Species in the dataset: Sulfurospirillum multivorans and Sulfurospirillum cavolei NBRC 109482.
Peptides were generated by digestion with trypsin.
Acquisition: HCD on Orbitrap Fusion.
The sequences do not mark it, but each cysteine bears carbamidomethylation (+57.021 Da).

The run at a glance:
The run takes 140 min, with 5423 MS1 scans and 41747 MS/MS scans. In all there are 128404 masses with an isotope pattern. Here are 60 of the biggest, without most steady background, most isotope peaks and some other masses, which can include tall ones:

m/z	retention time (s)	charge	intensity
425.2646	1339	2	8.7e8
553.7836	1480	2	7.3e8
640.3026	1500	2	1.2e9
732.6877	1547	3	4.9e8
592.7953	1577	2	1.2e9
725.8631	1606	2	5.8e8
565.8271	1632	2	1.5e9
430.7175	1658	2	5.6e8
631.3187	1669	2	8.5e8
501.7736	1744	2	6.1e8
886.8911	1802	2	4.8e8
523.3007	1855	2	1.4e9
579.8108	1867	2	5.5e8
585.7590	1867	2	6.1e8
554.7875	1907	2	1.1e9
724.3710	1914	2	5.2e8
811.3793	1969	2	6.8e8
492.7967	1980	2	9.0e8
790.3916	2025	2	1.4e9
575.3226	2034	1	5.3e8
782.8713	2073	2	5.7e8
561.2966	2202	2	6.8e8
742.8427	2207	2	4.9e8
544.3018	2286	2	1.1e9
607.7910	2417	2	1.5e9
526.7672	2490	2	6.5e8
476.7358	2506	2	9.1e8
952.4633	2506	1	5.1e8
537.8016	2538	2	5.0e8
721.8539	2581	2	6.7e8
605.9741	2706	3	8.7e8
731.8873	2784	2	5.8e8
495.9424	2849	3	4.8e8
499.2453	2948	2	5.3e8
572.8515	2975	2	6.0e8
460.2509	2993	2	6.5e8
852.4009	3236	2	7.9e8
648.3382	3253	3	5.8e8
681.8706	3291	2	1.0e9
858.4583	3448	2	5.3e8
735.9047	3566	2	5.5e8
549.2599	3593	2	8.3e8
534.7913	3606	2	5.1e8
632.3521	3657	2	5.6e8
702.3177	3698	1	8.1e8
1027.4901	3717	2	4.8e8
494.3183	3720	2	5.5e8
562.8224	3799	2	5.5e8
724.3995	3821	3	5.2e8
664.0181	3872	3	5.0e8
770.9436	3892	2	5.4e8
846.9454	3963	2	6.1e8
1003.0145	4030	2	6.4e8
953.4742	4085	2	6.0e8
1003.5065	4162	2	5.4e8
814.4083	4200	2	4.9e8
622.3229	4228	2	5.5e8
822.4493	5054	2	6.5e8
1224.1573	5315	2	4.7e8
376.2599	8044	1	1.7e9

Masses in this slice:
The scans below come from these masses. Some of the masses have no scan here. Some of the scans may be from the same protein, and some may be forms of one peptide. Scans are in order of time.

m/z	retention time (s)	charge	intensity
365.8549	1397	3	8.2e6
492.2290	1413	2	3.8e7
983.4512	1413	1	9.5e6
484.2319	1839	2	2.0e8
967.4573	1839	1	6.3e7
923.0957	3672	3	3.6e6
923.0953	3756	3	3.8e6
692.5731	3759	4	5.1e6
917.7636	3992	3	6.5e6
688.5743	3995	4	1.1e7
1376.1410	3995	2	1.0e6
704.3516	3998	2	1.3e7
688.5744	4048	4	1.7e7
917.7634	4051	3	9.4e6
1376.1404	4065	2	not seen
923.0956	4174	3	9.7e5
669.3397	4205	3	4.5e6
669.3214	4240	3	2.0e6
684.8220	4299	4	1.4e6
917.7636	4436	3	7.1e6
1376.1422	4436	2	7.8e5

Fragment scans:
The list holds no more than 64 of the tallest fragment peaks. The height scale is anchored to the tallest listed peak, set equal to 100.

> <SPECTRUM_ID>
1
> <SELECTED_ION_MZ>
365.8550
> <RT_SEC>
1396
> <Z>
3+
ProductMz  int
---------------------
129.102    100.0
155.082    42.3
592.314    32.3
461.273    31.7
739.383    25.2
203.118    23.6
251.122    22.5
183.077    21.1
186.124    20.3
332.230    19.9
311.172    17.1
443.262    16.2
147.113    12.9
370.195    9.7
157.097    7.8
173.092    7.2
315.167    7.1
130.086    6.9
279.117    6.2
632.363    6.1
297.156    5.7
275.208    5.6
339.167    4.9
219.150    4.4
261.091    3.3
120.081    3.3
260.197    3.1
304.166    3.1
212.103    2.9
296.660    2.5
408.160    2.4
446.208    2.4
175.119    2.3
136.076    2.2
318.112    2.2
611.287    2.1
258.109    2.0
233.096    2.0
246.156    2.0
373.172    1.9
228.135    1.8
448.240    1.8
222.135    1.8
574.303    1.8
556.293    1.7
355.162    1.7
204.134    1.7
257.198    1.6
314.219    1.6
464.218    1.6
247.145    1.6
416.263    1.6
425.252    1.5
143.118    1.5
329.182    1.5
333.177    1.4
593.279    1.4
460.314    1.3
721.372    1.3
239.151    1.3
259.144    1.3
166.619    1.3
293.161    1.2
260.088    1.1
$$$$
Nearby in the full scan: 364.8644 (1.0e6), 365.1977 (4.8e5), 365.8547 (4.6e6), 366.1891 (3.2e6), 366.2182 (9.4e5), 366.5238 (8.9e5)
Possible sequences:
1) EAGVFMEGKK: 99%
Fragment ions:
m/z 120.081: immonium F
m/z 129.102: y1-H2O
m/z 130.086: y1-NH3
m/z 147.113: y1
m/z 166.619: y3²⁺
m/z 173.092: a2
m/z 183.077: b2-H2O
m/z 222.135: y4-H2O²⁺
m/z 228.135: internal AGV
m/z 257.198: y2-H2O
m/z 258.109: b3
m/z 275.208: y2
m/z 296.660: y5²⁺
m/z 297.156: internal EGK-H2O
m/z 304.166: internal GVF
m/z 314.219: y3-H2O
m/z 315.167: internal EGK
m/z 318.112: internal MEG
m/z 332.230: y3
m/z 339.167: b4-H2O
m/z 370.195: y6²⁺
m/z 408.160: internal FME
m/z 443.262: y4-H2O
m/z 446.208: internal MEGK
m/z 448.240: y8²⁺
m/z 461.273: y4
m/z 574.303: y5-H2O
m/z 592.314: y5
m/z 721.372: y6-H2O
m/z 739.383: y6

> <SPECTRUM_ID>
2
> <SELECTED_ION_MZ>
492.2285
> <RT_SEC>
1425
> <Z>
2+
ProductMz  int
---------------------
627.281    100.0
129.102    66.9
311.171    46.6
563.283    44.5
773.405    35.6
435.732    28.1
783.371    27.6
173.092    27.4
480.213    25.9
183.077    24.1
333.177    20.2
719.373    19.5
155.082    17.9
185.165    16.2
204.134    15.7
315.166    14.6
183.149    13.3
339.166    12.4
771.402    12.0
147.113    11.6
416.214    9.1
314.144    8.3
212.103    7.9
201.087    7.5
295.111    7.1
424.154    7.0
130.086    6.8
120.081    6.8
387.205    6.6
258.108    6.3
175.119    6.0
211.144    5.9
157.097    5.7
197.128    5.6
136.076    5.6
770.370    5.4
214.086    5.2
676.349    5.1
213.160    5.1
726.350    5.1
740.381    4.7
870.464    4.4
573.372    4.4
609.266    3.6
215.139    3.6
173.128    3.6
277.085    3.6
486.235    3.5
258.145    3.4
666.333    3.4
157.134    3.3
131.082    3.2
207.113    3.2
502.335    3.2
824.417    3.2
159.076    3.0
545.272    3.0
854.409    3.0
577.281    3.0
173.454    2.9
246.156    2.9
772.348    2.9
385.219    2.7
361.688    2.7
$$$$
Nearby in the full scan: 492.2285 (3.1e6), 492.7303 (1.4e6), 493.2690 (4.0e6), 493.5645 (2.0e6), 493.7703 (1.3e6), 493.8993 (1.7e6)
Against scan 1, the neutral mass is about 112.10 Da lighter. The peaks in common include scan 1's b3 and y1. Shifted by that mass, divided by the ion's charge: scan 1's y5 to 480.213 (y4 here), y6 to 627.281 (y5 here), y6²⁺ to 314.144 (y5²⁺ here).
Possible sequences:
1) EAGVFM[+15.9949]EGK: 99%
Fragment ions:
m/z 120.081: immonium F
m/z 129.102: y1-H2O
m/z 130.086: y1-NH3
m/z 147.113: y1
m/z 157.097: internal GV
m/z 173.092: a2
m/z 183.077: b2-H2O
m/z 201.087: b2
m/z 204.134: y2
m/z 258.108: b3
m/z 277.085: internal M[+15.9949]E
m/z 295.111: internal FM[+15.9949]
m/z 314.144: y5²⁺
m/z 315.166: y3-H2O
m/z 333.177: y3
m/z 339.166: b4-H2O
m/z 416.214: y4-CH4SO
m/z 424.154: internal FM[+15.9949]E
m/z 480.213: y4
m/z 486.235: b5-H2O
m/z 563.283: y5-CH4SO
m/z 609.266: y5-H2O
m/z 627.281: y5
m/z 719.373: y7-CH4SO
m/z 726.350: y6
m/z 783.371: y7
m/z 854.409: y8

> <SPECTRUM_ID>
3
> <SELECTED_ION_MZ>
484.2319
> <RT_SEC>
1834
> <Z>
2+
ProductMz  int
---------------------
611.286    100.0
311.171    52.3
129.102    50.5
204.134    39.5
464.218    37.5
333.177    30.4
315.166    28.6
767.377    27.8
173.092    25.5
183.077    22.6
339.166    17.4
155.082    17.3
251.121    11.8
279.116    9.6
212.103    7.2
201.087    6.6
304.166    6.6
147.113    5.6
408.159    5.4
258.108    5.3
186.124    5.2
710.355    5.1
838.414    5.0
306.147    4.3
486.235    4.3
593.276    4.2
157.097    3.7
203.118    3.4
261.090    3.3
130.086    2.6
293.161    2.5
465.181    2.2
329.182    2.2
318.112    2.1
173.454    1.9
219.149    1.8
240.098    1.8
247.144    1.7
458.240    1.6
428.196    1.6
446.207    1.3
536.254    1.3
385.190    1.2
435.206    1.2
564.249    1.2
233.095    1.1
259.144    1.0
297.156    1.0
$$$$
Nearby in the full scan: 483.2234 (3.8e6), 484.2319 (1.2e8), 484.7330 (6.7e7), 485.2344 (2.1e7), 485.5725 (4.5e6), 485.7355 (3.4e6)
Against scan 2, this peptide measures about 15.99 Da lighter. The peaks in common include scan 2's b2, b3, y1, y2 and y3. Moved by the same mass, divided by the ion's charge: scan 2's y4 to 464.218, y5 to 611.286, y5²⁺ to 306.147, y6 to 710.355, y7 to 767.377.
Possible sequences:
1) EAGVFMEGK: 99%
Fragment ions:
m/z 129.102: y1-H2O
m/z 130.086: y1-NH3
m/z 147.113: y1
m/z 157.097: internal GV
m/z 173.092: a2
m/z 183.077: b2-H2O
m/z 186.124: y2-H2O
m/z 201.087: b2
m/z 204.134: y2
m/z 219.149: internal VF-CO
m/z 233.095: internal ME-CO
m/z 240.098: b3-H2O
m/z 247.144: internal VF
m/z 251.121: internal FM-CO
m/z 258.108: b3
m/z 261.090: internal ME
m/z 279.116: internal FM
m/z 304.166: internal GVF
m/z 306.147: y5²⁺
m/z 315.166: y3-H2O
m/z 318.112: internal MEG
m/z 333.177: y3
m/z 339.166: b4-H2O
m/z 408.159: internal FME
m/z 435.206: internal GVFM
m/z 446.207: y4-H2O
m/z 464.218: y4
m/z 465.181: internal FMEG
m/z 486.235: b5-H2O
m/z 593.276: y5-H2O
m/z 611.286: y5
m/z 710.355: y6
m/z 767.377: y7
m/z 838.414: y8

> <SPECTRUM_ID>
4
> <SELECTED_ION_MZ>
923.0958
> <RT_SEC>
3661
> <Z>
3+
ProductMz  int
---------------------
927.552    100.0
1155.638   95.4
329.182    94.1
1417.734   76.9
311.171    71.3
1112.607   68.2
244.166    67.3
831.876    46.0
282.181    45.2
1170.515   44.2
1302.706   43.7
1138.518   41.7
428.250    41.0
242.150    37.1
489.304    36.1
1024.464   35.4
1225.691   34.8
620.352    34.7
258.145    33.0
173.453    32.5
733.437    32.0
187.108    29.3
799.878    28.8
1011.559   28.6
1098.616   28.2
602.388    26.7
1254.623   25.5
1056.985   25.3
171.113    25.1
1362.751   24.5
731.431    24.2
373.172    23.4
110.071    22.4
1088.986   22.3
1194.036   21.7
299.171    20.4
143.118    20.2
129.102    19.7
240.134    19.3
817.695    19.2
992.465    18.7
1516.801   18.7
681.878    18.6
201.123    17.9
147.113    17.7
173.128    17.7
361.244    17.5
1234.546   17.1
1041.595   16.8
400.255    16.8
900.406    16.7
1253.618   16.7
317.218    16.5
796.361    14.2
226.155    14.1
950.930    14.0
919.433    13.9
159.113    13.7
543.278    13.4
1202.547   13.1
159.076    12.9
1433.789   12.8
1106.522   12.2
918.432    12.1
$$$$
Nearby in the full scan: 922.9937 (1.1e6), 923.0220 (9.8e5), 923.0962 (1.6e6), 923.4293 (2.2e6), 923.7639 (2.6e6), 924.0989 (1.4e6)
Possible sequences:
1) VSIQYEFTHPFEQHLM[+15.9949]NM[+15.9949]QMPK: 40%
2) VSIQYEFTHPFEQHLMNM[+15.9949]QM[+15.9949]PK: 25%
3) VSIQYEFTHPFEQHLM[+15.9949]NMQM[+15.9949]PK: 25%
Positional isomers that this scan does not fully resolve.
Fragment ions for the leading candidate:
m/z 110.071: immonium H
m/z 129.102: y1-H2O
m/z 147.113: y1
m/z 159.113: a2
m/z 187.108: b2
m/z 226.155: y2-H2O
m/z 244.166: y2
m/z 282.181: b3-H2O
m/z 311.171: internal SIQ-H2O
m/z 329.182: internal SIQ
m/z 400.255: a4
m/z 428.250: b4
m/z 799.878: y13-CH4SO²⁺
m/z 831.876: y13²⁺
m/z 900.406: y14²⁺
m/z 950.930: y15²⁺
m/z 1024.464: y8
m/z 1056.985: y17-CH4SO²⁺
m/z 1088.986: y17²⁺
m/z 1138.518: y18-CH4SO²⁺
m/z 1170.515: y18²⁺
m/z 1202.547: y19-CH4SO²⁺
m/z 1234.546: y19²⁺

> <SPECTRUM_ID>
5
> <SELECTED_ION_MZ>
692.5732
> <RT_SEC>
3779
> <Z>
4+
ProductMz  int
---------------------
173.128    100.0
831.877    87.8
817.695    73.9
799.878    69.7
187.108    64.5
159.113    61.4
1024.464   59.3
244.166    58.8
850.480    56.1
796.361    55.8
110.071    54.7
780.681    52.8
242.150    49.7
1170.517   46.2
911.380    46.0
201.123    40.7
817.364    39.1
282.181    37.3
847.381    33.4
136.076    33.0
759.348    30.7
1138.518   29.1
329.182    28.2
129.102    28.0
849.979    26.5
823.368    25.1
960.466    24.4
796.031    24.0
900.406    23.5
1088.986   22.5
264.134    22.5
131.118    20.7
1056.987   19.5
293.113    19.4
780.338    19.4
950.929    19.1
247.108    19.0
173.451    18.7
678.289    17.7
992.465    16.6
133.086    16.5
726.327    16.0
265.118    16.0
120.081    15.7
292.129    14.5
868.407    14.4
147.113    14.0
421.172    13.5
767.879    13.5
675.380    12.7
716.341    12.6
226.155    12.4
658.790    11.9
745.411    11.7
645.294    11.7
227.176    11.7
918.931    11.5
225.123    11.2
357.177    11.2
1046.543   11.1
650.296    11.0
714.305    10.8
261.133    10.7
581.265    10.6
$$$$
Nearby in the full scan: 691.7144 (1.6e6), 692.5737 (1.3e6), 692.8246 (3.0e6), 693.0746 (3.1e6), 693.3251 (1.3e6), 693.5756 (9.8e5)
Possible sequences:
1) VSIQYEFTHPFEQHLMNM[+15.9949]QM[+15.9949]PK: 90%
Fragment ions:
m/z 110.071: immonium H
m/z 120.081: immonium F
m/z 129.102: y1-H2O
m/z 136.076: immonium Y
m/z 147.113: y1
m/z 159.113: a2
m/z 173.128: internal SI-CO
m/z 187.108: b2
m/z 201.123: internal SI
m/z 226.155: y2-H2O
m/z 242.150: internal IQ
m/z 244.166: y2
m/z 264.134: internal QY-CO
m/z 265.118: internal YE-CO
m/z 282.181: b3-H2O
m/z 292.129: internal QY
m/z 293.113: internal YE
m/z 329.182: internal SIQ
m/z 421.172: internal QYE
m/z 581.265: y9²⁺
m/z 645.294: y10²⁺
m/z 716.341: y6-CH4SO
m/z 726.327: y17³⁺
m/z 780.338: y6
m/z 780.681: y18³⁺
m/z 799.878: y13-CH4SO²⁺
m/z 823.368: y19³⁺
m/z 831.877: y13²⁺
m/z 847.381: y7-CH4SO
m/z 868.407: y14-CH4SO²⁺
m/z 900.406: y14²⁺
m/z 911.380: y7
m/z 918.931: y15-CH4SO²⁺
m/z 950.929: y15²⁺
m/z 960.466: y8-CH4SO
m/z 1024.464: y8
m/z 1056.987: y17-CH4SO²⁺
m/z 1088.986: y17²⁺
m/z 1138.518: y18-CH4SO²⁺
m/z 1170.517: y18²⁺

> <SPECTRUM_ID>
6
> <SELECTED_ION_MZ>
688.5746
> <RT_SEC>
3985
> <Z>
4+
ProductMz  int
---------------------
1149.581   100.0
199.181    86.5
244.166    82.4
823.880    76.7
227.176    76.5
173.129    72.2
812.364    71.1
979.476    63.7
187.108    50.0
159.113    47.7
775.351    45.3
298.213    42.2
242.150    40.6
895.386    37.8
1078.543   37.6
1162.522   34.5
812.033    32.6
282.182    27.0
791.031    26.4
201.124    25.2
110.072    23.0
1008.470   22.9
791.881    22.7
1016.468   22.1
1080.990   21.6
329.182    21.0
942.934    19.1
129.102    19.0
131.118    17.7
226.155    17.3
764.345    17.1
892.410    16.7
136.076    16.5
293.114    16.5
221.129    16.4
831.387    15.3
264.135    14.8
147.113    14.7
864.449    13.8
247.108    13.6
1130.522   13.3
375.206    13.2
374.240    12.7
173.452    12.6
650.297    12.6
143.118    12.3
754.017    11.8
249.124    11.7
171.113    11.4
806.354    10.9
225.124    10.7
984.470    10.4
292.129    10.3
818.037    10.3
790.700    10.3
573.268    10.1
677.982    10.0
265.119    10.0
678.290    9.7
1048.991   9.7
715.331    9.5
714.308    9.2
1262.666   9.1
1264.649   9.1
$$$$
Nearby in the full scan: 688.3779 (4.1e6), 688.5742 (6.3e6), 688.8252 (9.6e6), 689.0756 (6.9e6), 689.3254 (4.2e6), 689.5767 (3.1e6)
Against scan 5, the neutral mass is about 15.99 Da lighter. Shared peaks include scan 5's b2, y1 and y2. Shifted by that mass, divided by the ion's charge: scan 5's y6 to 764.345, y7 to 895.386, y8 to 1008.470, y9²⁺ to 573.268, y13²⁺ to 823.880.
Possible sequences:
1) VSIQYEFTHPFEQHLMNM[+15.9949]QMPK: 85%
2) VSIQYEFTHPFEQHLMNMQM[+15.9949]PK: 10%
Positional isomers that this scan does not fully resolve.
Fragment ions for the leading candidate:
m/z 110.072: immonium H
m/z 129.102: y1-H2O
m/z 136.076: immonium Y
m/z 147.113: y1
m/z 159.113: a2
m/z 187.108: b2
m/z 226.155: y2-H2O
m/z 244.166: y2
m/z 282.182: b3-H2O
m/z 329.182: internal SIQ
m/z 375.206: y3
m/z 573.268: y9²⁺
m/z 650.297: y5
m/z 677.982: y16³⁺
m/z 764.345: y6
m/z 775.351: y12²⁺
m/z 791.881: y13-CH4SO²⁺
m/z 818.037: y19³⁺
m/z 823.880: y13²⁺
m/z 831.387: y7-CH4SO
m/z 892.410: y14²⁺
m/z 895.386: y7
m/z 942.934: y15²⁺
m/z 984.470: y16-CH4SO²⁺
m/z 1008.470: y8
m/z 1016.468: y16²⁺
m/z 1048.991: y17-CH4SO²⁺
m/z 1080.990: y17²⁺
m/z 1130.522: y18-CH4SO²⁺
m/z 1162.522: y18²⁺

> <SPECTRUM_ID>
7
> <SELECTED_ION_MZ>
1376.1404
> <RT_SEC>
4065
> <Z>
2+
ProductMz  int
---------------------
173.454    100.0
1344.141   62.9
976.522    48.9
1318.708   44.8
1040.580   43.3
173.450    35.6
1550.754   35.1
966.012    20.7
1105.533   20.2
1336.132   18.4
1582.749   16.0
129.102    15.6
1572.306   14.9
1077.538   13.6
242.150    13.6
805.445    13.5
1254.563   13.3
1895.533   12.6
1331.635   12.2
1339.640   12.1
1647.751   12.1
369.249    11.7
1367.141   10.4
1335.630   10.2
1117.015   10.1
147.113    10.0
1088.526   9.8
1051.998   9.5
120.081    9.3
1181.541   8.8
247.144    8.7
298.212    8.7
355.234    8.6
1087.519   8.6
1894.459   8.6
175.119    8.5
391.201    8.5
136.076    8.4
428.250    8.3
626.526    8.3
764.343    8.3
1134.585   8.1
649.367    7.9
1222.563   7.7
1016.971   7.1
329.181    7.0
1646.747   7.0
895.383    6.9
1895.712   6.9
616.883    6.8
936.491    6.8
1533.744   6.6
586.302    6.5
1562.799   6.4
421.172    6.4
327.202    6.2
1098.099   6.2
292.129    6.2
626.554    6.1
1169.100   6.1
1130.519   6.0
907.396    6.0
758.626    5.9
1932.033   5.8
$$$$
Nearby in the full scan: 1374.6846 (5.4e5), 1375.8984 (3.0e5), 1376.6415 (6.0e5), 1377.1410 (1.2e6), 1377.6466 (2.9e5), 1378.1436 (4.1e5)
Same neutral mass as scan 6, in a different charge state. A modification may sit on another residue here, which would move the fragments between the two sites. Shared peaks include that scan's y1, y6 and y7.
Possible sequences:
1) VSIQYEFTHPFEQHLMNMQM[+15.9949]PK: 90%
Fragment ions:
m/z 120.081: immonium F
m/z 129.102: y1-H2O
m/z 136.076: immonium Y
m/z 147.113: y1
m/z 327.202: y3-CH4SO
m/z 391.201: y3
m/z 428.250: b4
m/z 586.302: y5-CH4SO
m/z 764.343: y6
m/z 895.383: y7
m/z 1077.538: a9
m/z 1087.519: b9-H2O
m/z 1088.526: b9-H2O+i
m/z 1105.533: b9
m/z 1117.015: b18²⁺
m/z 1254.563: b20²⁺
m/z 1331.635: b11-H2O
m/z 1344.141: prec-CH4SO²⁺
m/z 1367.141: prec-H2O²⁺
m/z 1582.749: y13-CH4SO
m/z 1646.747: y13
m/z 1647.751: y13+i

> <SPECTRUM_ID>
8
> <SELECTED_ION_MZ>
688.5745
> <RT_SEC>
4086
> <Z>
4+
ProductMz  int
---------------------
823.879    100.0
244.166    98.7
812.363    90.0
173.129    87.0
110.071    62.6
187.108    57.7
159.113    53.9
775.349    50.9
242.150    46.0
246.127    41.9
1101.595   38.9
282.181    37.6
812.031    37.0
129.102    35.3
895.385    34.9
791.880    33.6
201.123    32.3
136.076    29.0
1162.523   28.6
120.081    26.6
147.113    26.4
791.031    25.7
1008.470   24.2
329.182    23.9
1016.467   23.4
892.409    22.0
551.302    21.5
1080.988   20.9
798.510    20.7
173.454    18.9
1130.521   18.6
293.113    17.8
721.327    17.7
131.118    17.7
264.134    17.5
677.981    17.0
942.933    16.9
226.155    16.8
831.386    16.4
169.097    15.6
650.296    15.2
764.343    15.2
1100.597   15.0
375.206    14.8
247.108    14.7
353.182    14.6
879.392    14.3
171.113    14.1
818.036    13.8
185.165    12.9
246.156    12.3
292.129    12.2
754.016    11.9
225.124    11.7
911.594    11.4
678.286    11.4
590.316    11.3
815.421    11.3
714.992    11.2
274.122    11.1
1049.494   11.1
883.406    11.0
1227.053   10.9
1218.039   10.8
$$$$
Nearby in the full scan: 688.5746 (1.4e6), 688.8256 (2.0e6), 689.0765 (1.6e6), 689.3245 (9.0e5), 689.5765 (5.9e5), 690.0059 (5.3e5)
Same precursor as scan 6, but 2 min later. The peaks in common include that scan's y13²⁺, y14²⁺, y15²⁺, y16²⁺, y16³⁺, y17²⁺, y18²⁺ and y19³⁺.
Possible sequences:
1) VSIQYEFTHPFEQHLMNM[+15.9949]QMPK: 90%
2) VSIQYEFTHPFEQHLMNMQM[+15.9949]PK: 10%
Positional isomers that this scan does not fully resolve.
Fragment ions for the leading candidate:
m/z 110.071: immonium H
m/z 120.081: immonium F
m/z 129.102: y1-H2O
m/z 136.076: immonium Y
m/z 147.113: y1
m/z 159.113: a2
m/z 169.097: b2-H2O
m/z 173.129: internal SI-CO
m/z 187.108: b2
m/z 201.123: internal SI
m/z 226.155: y2-H2O
m/z 242.150: internal IQ
m/z 244.166: y2
m/z 264.134: internal QY-CO
m/z 282.181: b3-H2O
m/z 292.129: internal QY
m/z 293.113: internal YE
m/z 329.182: internal SIQ
m/z 375.206: y3
m/z 650.296: y5
m/z 677.981: y16³⁺
m/z 764.343: y6
m/z 775.349: y12²⁺
m/z 791.880: y13-CH4SO²⁺
m/z 818.036: y19³⁺
m/z 823.879: y13²⁺
m/z 831.386: y7-CH4SO
m/z 883.406: y14-H2O²⁺
m/z 892.409: y14²⁺
m/z 895.385: y7
m/z 942.933: y15²⁺
m/z 1008.470: y8
m/z 1016.467: y16²⁺
m/z 1080.988: y17²⁺
m/z 1130.521: y18-CH4SO²⁺
m/z 1162.523: y18²⁺
m/z 1218.039: y19-NH3²⁺

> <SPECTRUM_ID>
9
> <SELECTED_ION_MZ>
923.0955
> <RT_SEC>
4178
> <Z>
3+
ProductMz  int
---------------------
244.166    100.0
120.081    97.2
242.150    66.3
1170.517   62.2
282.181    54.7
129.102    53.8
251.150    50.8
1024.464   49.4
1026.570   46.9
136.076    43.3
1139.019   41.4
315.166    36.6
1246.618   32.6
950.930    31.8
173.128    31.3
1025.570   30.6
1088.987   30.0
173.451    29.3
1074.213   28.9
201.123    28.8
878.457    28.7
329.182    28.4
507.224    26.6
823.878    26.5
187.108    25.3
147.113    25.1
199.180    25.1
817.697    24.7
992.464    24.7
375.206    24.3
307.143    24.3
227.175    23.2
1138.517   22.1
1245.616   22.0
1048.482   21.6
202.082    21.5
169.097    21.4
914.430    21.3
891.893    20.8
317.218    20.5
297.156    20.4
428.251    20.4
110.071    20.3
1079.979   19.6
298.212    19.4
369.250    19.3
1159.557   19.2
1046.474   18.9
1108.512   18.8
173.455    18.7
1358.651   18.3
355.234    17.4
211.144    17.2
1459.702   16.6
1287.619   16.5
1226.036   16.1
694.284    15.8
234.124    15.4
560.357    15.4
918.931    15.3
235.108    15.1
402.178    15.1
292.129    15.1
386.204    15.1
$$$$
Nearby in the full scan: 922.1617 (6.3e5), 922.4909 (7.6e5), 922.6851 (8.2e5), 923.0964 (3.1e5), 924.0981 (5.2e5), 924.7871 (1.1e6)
Same neutral mass as scan 5, in a different charge state, but 7 min later. A modification may sit on another residue here, which would move the fragments between the two sites. Shared peaks include scan 5's b2, y1, y2, y8, y15²⁺, y17²⁺ and y18²⁺.
Possible sequences:
1) VSIQYEFTHPFEQHLM[+15.9949]NM[+15.9949]QMPK: 80%
2) something unlisted: 20%
Fragment ions:
m/z 110.071: immonium H
m/z 120.081: immonium F
m/z 129.102: y1-H2O
m/z 136.076: immonium Y
m/z 147.113: y1
m/z 169.097: b2-H2O
m/z 187.108: b2
m/z 244.166: y2
m/z 282.181: b3-H2O
m/z 329.182: internal SIQ
m/z 375.206: y3
m/z 428.251: b4
m/z 891.893: y14-NH3²⁺
m/z 918.931: y15-CH4SO²⁺
m/z 950.930: y15²⁺
m/z 1024.464: y8
m/z 1079.979: y17-H2O²⁺
m/z 1088.987: y17²⁺
m/z 1138.517: y18-CH4SO²⁺
m/z 1139.019: y18-CH4SO²⁺+i
m/z 1170.517: y18²⁺
m/z 1226.036: y19-NH3²⁺

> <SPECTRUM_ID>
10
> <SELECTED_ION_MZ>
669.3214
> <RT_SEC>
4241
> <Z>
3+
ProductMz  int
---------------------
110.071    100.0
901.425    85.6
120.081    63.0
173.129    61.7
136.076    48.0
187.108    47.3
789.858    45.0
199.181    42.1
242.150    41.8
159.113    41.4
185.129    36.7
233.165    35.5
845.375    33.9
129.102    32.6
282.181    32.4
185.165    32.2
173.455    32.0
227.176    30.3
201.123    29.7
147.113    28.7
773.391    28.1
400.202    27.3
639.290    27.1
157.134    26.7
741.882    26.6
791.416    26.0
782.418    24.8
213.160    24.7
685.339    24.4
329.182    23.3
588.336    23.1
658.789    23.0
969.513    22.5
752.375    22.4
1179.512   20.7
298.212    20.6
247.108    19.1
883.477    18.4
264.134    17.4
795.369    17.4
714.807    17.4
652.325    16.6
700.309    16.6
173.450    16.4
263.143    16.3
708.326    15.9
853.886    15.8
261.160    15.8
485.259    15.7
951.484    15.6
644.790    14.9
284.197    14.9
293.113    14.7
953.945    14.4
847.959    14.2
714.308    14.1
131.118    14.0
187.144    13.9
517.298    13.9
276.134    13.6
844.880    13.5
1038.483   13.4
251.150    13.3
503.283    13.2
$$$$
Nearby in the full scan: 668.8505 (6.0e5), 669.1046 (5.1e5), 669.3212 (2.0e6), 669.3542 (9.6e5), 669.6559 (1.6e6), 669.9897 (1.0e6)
Against scan 8, this peptide measures about 745.33 Da lighter. Recurring here: that scan's b2. Moved by the same mass, divided by the ion's charge: that scan's y8 to 263.143 (y2 here), y17²⁺ to 708.326 (y11²⁺ here), y18²⁺ to 789.858 (y12²⁺ here).
Possible sequences:
1) VSIQYEFTHPFEQHLM: 99%
Fragment ions:
m/z 110.071: immonium H
m/z 120.081: immonium F
m/z 136.076: immonium Y
m/z 159.113: a2
m/z 187.108: b2
m/z 263.143: y2
m/z 282.181: b3-H2O
m/z 329.182: internal SIQ
m/z 400.202: y3
m/z 639.290: y5-H2O
m/z 708.326: y11²⁺
m/z 752.375: internal PFEQHL
m/z 789.858: y12²⁺
m/z 795.369: b13-NH3²⁺
m/z 844.880: y13-H2O²⁺
m/z 845.375: y13-NH3²⁺
m/z 853.886: y13²⁺
m/z 901.425: y7
m/z 953.945: y15²⁺
m/z 1038.483: y8

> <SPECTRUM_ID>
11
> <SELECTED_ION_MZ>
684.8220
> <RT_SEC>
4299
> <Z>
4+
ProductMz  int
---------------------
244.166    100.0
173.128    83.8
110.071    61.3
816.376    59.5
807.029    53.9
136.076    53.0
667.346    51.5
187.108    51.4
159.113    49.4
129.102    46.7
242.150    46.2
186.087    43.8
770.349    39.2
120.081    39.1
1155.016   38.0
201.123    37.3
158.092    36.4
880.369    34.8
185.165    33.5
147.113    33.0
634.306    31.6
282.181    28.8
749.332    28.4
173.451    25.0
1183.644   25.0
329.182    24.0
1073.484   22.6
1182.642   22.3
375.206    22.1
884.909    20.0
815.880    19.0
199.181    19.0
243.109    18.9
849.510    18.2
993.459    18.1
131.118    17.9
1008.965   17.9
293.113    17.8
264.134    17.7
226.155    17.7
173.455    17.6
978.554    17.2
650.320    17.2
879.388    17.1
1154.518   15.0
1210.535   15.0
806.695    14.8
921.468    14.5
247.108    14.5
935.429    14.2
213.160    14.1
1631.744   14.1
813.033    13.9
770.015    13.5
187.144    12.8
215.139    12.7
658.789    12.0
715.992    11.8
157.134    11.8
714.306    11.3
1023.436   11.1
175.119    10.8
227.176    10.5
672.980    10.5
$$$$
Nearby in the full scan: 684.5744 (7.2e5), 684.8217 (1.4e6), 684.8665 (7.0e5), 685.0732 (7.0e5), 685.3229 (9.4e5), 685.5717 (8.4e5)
Compared with scan 7, this peptide measures about 15.01 Da lighter. Recurring here: scan 7's y1. Moved by the same mass: scan 7's y6 to 749.332, y7 to 880.369, y13 to 1631.744.
Possible sequences:
1) VSIQYEFTHPFEQHLMN[+0.9840]MQMPK: 98%
Fragment ions:
m/z 110.071: immonium H
m/z 120.081: immonium F
m/z 129.102: y1-H2O
m/z 136.076: immonium Y
m/z 147.113: y1
m/z 159.113: a2
m/z 173.128: internal SI-CO
m/z 187.108: b2
m/z 201.123: internal SI
m/z 226.155: y2-H2O
m/z 242.150: internal IQ
m/z 244.166: y2
m/z 282.181: b3-H2O
m/z 293.113: internal YE
m/z 329.182: internal SIQ
m/z 375.206: y3
m/z 634.306: y5
m/z 672.980: y16³⁺
m/z 715.992: y17³⁺
m/z 749.332: y6
m/z 770.349: y18³⁺
m/z 813.033: y19³⁺
m/z 816.376: y13²⁺
m/z 880.369: y7
m/z 884.909: y14²⁺
m/z 935.429: y15²⁺
m/z 993.459: y8
m/z 1008.965: y16²⁺
m/z 1073.484: y17²⁺
m/z 1155.016: y18²⁺
m/z 1210.535: y19-NH3²⁺
m/z 1631.744: y13

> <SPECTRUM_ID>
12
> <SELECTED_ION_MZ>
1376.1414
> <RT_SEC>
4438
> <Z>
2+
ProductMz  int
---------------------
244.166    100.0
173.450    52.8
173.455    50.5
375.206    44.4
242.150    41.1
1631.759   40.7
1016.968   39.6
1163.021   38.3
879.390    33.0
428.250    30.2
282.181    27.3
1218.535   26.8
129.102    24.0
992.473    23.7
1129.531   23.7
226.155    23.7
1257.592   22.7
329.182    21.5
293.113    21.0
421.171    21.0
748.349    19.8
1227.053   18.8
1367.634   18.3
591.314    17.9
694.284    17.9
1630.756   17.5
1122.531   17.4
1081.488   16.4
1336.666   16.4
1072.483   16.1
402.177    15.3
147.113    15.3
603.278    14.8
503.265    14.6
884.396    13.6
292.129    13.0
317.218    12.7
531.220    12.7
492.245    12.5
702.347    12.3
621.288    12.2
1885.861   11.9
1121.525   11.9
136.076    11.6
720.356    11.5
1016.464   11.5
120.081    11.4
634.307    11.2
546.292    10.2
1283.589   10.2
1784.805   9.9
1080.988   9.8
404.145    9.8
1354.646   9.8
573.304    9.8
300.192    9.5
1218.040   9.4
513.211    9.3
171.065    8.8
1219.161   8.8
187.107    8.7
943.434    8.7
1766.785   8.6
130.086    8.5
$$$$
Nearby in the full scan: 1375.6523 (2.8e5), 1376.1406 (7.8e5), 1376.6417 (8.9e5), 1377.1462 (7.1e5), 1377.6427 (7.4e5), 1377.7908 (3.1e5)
The same neutral mass as scan 8, in a different charge state, but 6 min later. A modification may sit on another residue here, which would move the fragments between the two sites. Shared peaks include scan 8's b2, y1, y2, y3, y16²⁺ and y17²⁺.
Possible sequences:
1) VSIQYEFTH[+15.9949]PFEQHLMNMQMPK: 99%
Fragment ions:
m/z 120.081: immonium F
m/z 129.102: y1-H2O
m/z 130.086: y1-NH3
m/z 136.076: immonium Y
m/z 147.113: y1
m/z 187.107: b2
m/z 226.155: y2-H2O
m/z 242.150: internal IQ
m/z 244.166: y2
m/z 282.181: b3-H2O
m/z 292.129: internal QY
m/z 293.113: internal YE
m/z 300.192: b3
m/z 329.182: internal SIQ
m/z 375.206: y3
m/z 402.177: internal FTH[+15.9949]
m/z 421.171: internal QYE
m/z 428.250: b4
m/z 492.245: internal SIQY
m/z 503.265: y4
m/z 531.220: internal EFTH[+15.9949]
m/z 573.304: b5-H2O
m/z 591.314: b5
m/z 634.307: y5
m/z 702.347: b6-H2O
m/z 720.356: b6
m/z 748.349: y6
m/z 879.390: y7
m/z 992.473: y8
m/z 1016.464: y16²⁺
m/z 1072.483: y17-NH3²⁺
m/z 1080.988: y17²⁺
m/z 1081.488: y17²⁺+i
m/z 1121.525: b9
m/z 1129.531: y9
m/z 1218.040: y19-NH3²⁺
m/z 1218.535: y19-NH3²⁺+i
m/z 1257.592: y10
m/z 1367.634: prec-NH3²⁺
m/z 1630.756: y13
m/z 1766.785: y14-NH3

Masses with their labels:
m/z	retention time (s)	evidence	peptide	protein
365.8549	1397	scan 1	EAGVFMEGKK	Periplasmic component of nickel/cobalt ECF transporter, NikK (A0AA86AMC1)
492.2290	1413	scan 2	EAGVFM[+15.9949]EGK	Periplasmic component of nickel/cobalt ECF transporter, NikK (A0AA86AMC1)
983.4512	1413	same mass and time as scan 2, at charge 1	EAGVFM[+15.9949]EGK	Periplasmic component of nickel/cobalt ECF transporter, NikK (A0AA86AMC1)
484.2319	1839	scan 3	EAGVFMEGK	Periplasmic component of nickel/cobalt ECF transporter, NikK (A0AA86AMC1)
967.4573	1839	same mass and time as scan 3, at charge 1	EAGVFMEGK	Periplasmic component of nickel/cobalt ECF transporter, NikK (A0AA86AMC1)
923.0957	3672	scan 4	VSIQYEFTHPFEQHLM[+15.9949]NM[+15.9949]QMPK (site uncertain)	Periplasmic component of nickel/cobalt ECF transporter, NikK (A0AA86AMC1)
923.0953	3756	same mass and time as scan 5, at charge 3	VSIQYEFTHPFEQHLMNM[+15.9949]QM[+15.9949]PK	Periplasmic component of nickel/cobalt ECF transporter, NikK (A0AA86AMC1)
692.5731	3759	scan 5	VSIQYEFTHPFEQHLMNM[+15.9949]QM[+15.9949]PK	Periplasmic component of nickel/cobalt ECF transporter, NikK (A0AA86AMC1)
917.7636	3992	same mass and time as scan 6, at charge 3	VSIQYEFTHPFEQHLMNM[+15.9949]QMPK (site uncertain)	Periplasmic component of nickel/cobalt ECF transporter, NikK (A0AA86AMC1)
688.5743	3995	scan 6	VSIQYEFTHPFEQHLMNM[+15.9949]QMPK (site uncertain)	Periplasmic component of nickel/cobalt ECF transporter, NikK (A0AA86AMC1)
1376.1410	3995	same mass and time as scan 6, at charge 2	VSIQYEFTHPFEQHLMNM[+15.9949]QMPK (site uncertain)	Periplasmic component of nickel/cobalt ECF transporter, NikK (A0AA86AMC1)
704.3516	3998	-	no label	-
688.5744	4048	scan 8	VSIQYEFTHPFEQHLMNM[+15.9949]QMPK (site uncertain)	Periplasmic component of nickel/cobalt ECF transporter, NikK (A0AA86AMC1)
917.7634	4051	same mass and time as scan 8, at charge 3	VSIQYEFTHPFEQHLMNM[+15.9949]QMPK (site uncertain)	Periplasmic component of nickel/cobalt ECF transporter, NikK (A0AA86AMC1)
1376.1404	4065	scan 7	VSIQYEFTHPFEQHLMNMQM[+15.9949]PK	Periplasmic component of nickel/cobalt ECF transporter, NikK (A0AA86AMC1)
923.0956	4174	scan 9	VSIQYEFTHPFEQHLM[+15.9949]NM[+15.9949]QMPK (uncertain)	Periplasmic component of nickel/cobalt ECF transporter, NikK (A0AA86AMC1), if the peptide is right
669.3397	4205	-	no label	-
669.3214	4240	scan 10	VSIQYEFTHPFEQHLM	Periplasmic component of nickel/cobalt ECF transporter, NikK (A0AA86AMC1)
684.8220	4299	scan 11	VSIQYEFTHPFEQHLMN[+0.9840]MQMPK	Periplasmic component of nickel/cobalt ECF transporter, NikK (A0AA86AMC1)
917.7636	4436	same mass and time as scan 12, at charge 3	VSIQYEFTH[+15.9949]PFEQHLMNMQMPK	Periplasmic component of nickel/cobalt ECF transporter, NikK (A0AA86AMC1)
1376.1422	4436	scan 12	VSIQYEFTH[+15.9949]PFEQHLMNMQMPK	Periplasmic component of nickel/cobalt ECF transporter, NikK (A0AA86AMC1)

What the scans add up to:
- Scans 1, 2, 3, 4, 5, 6, 7, 8, 10, 11 and 12: 4 peptides of Periplasmic component of nickel/cobalt ECF transporter, NikK (SMUL_1631, A0AA86AMC1). These scans cover residues 36-67 of its 248 residues. Scan 9 may belong here too.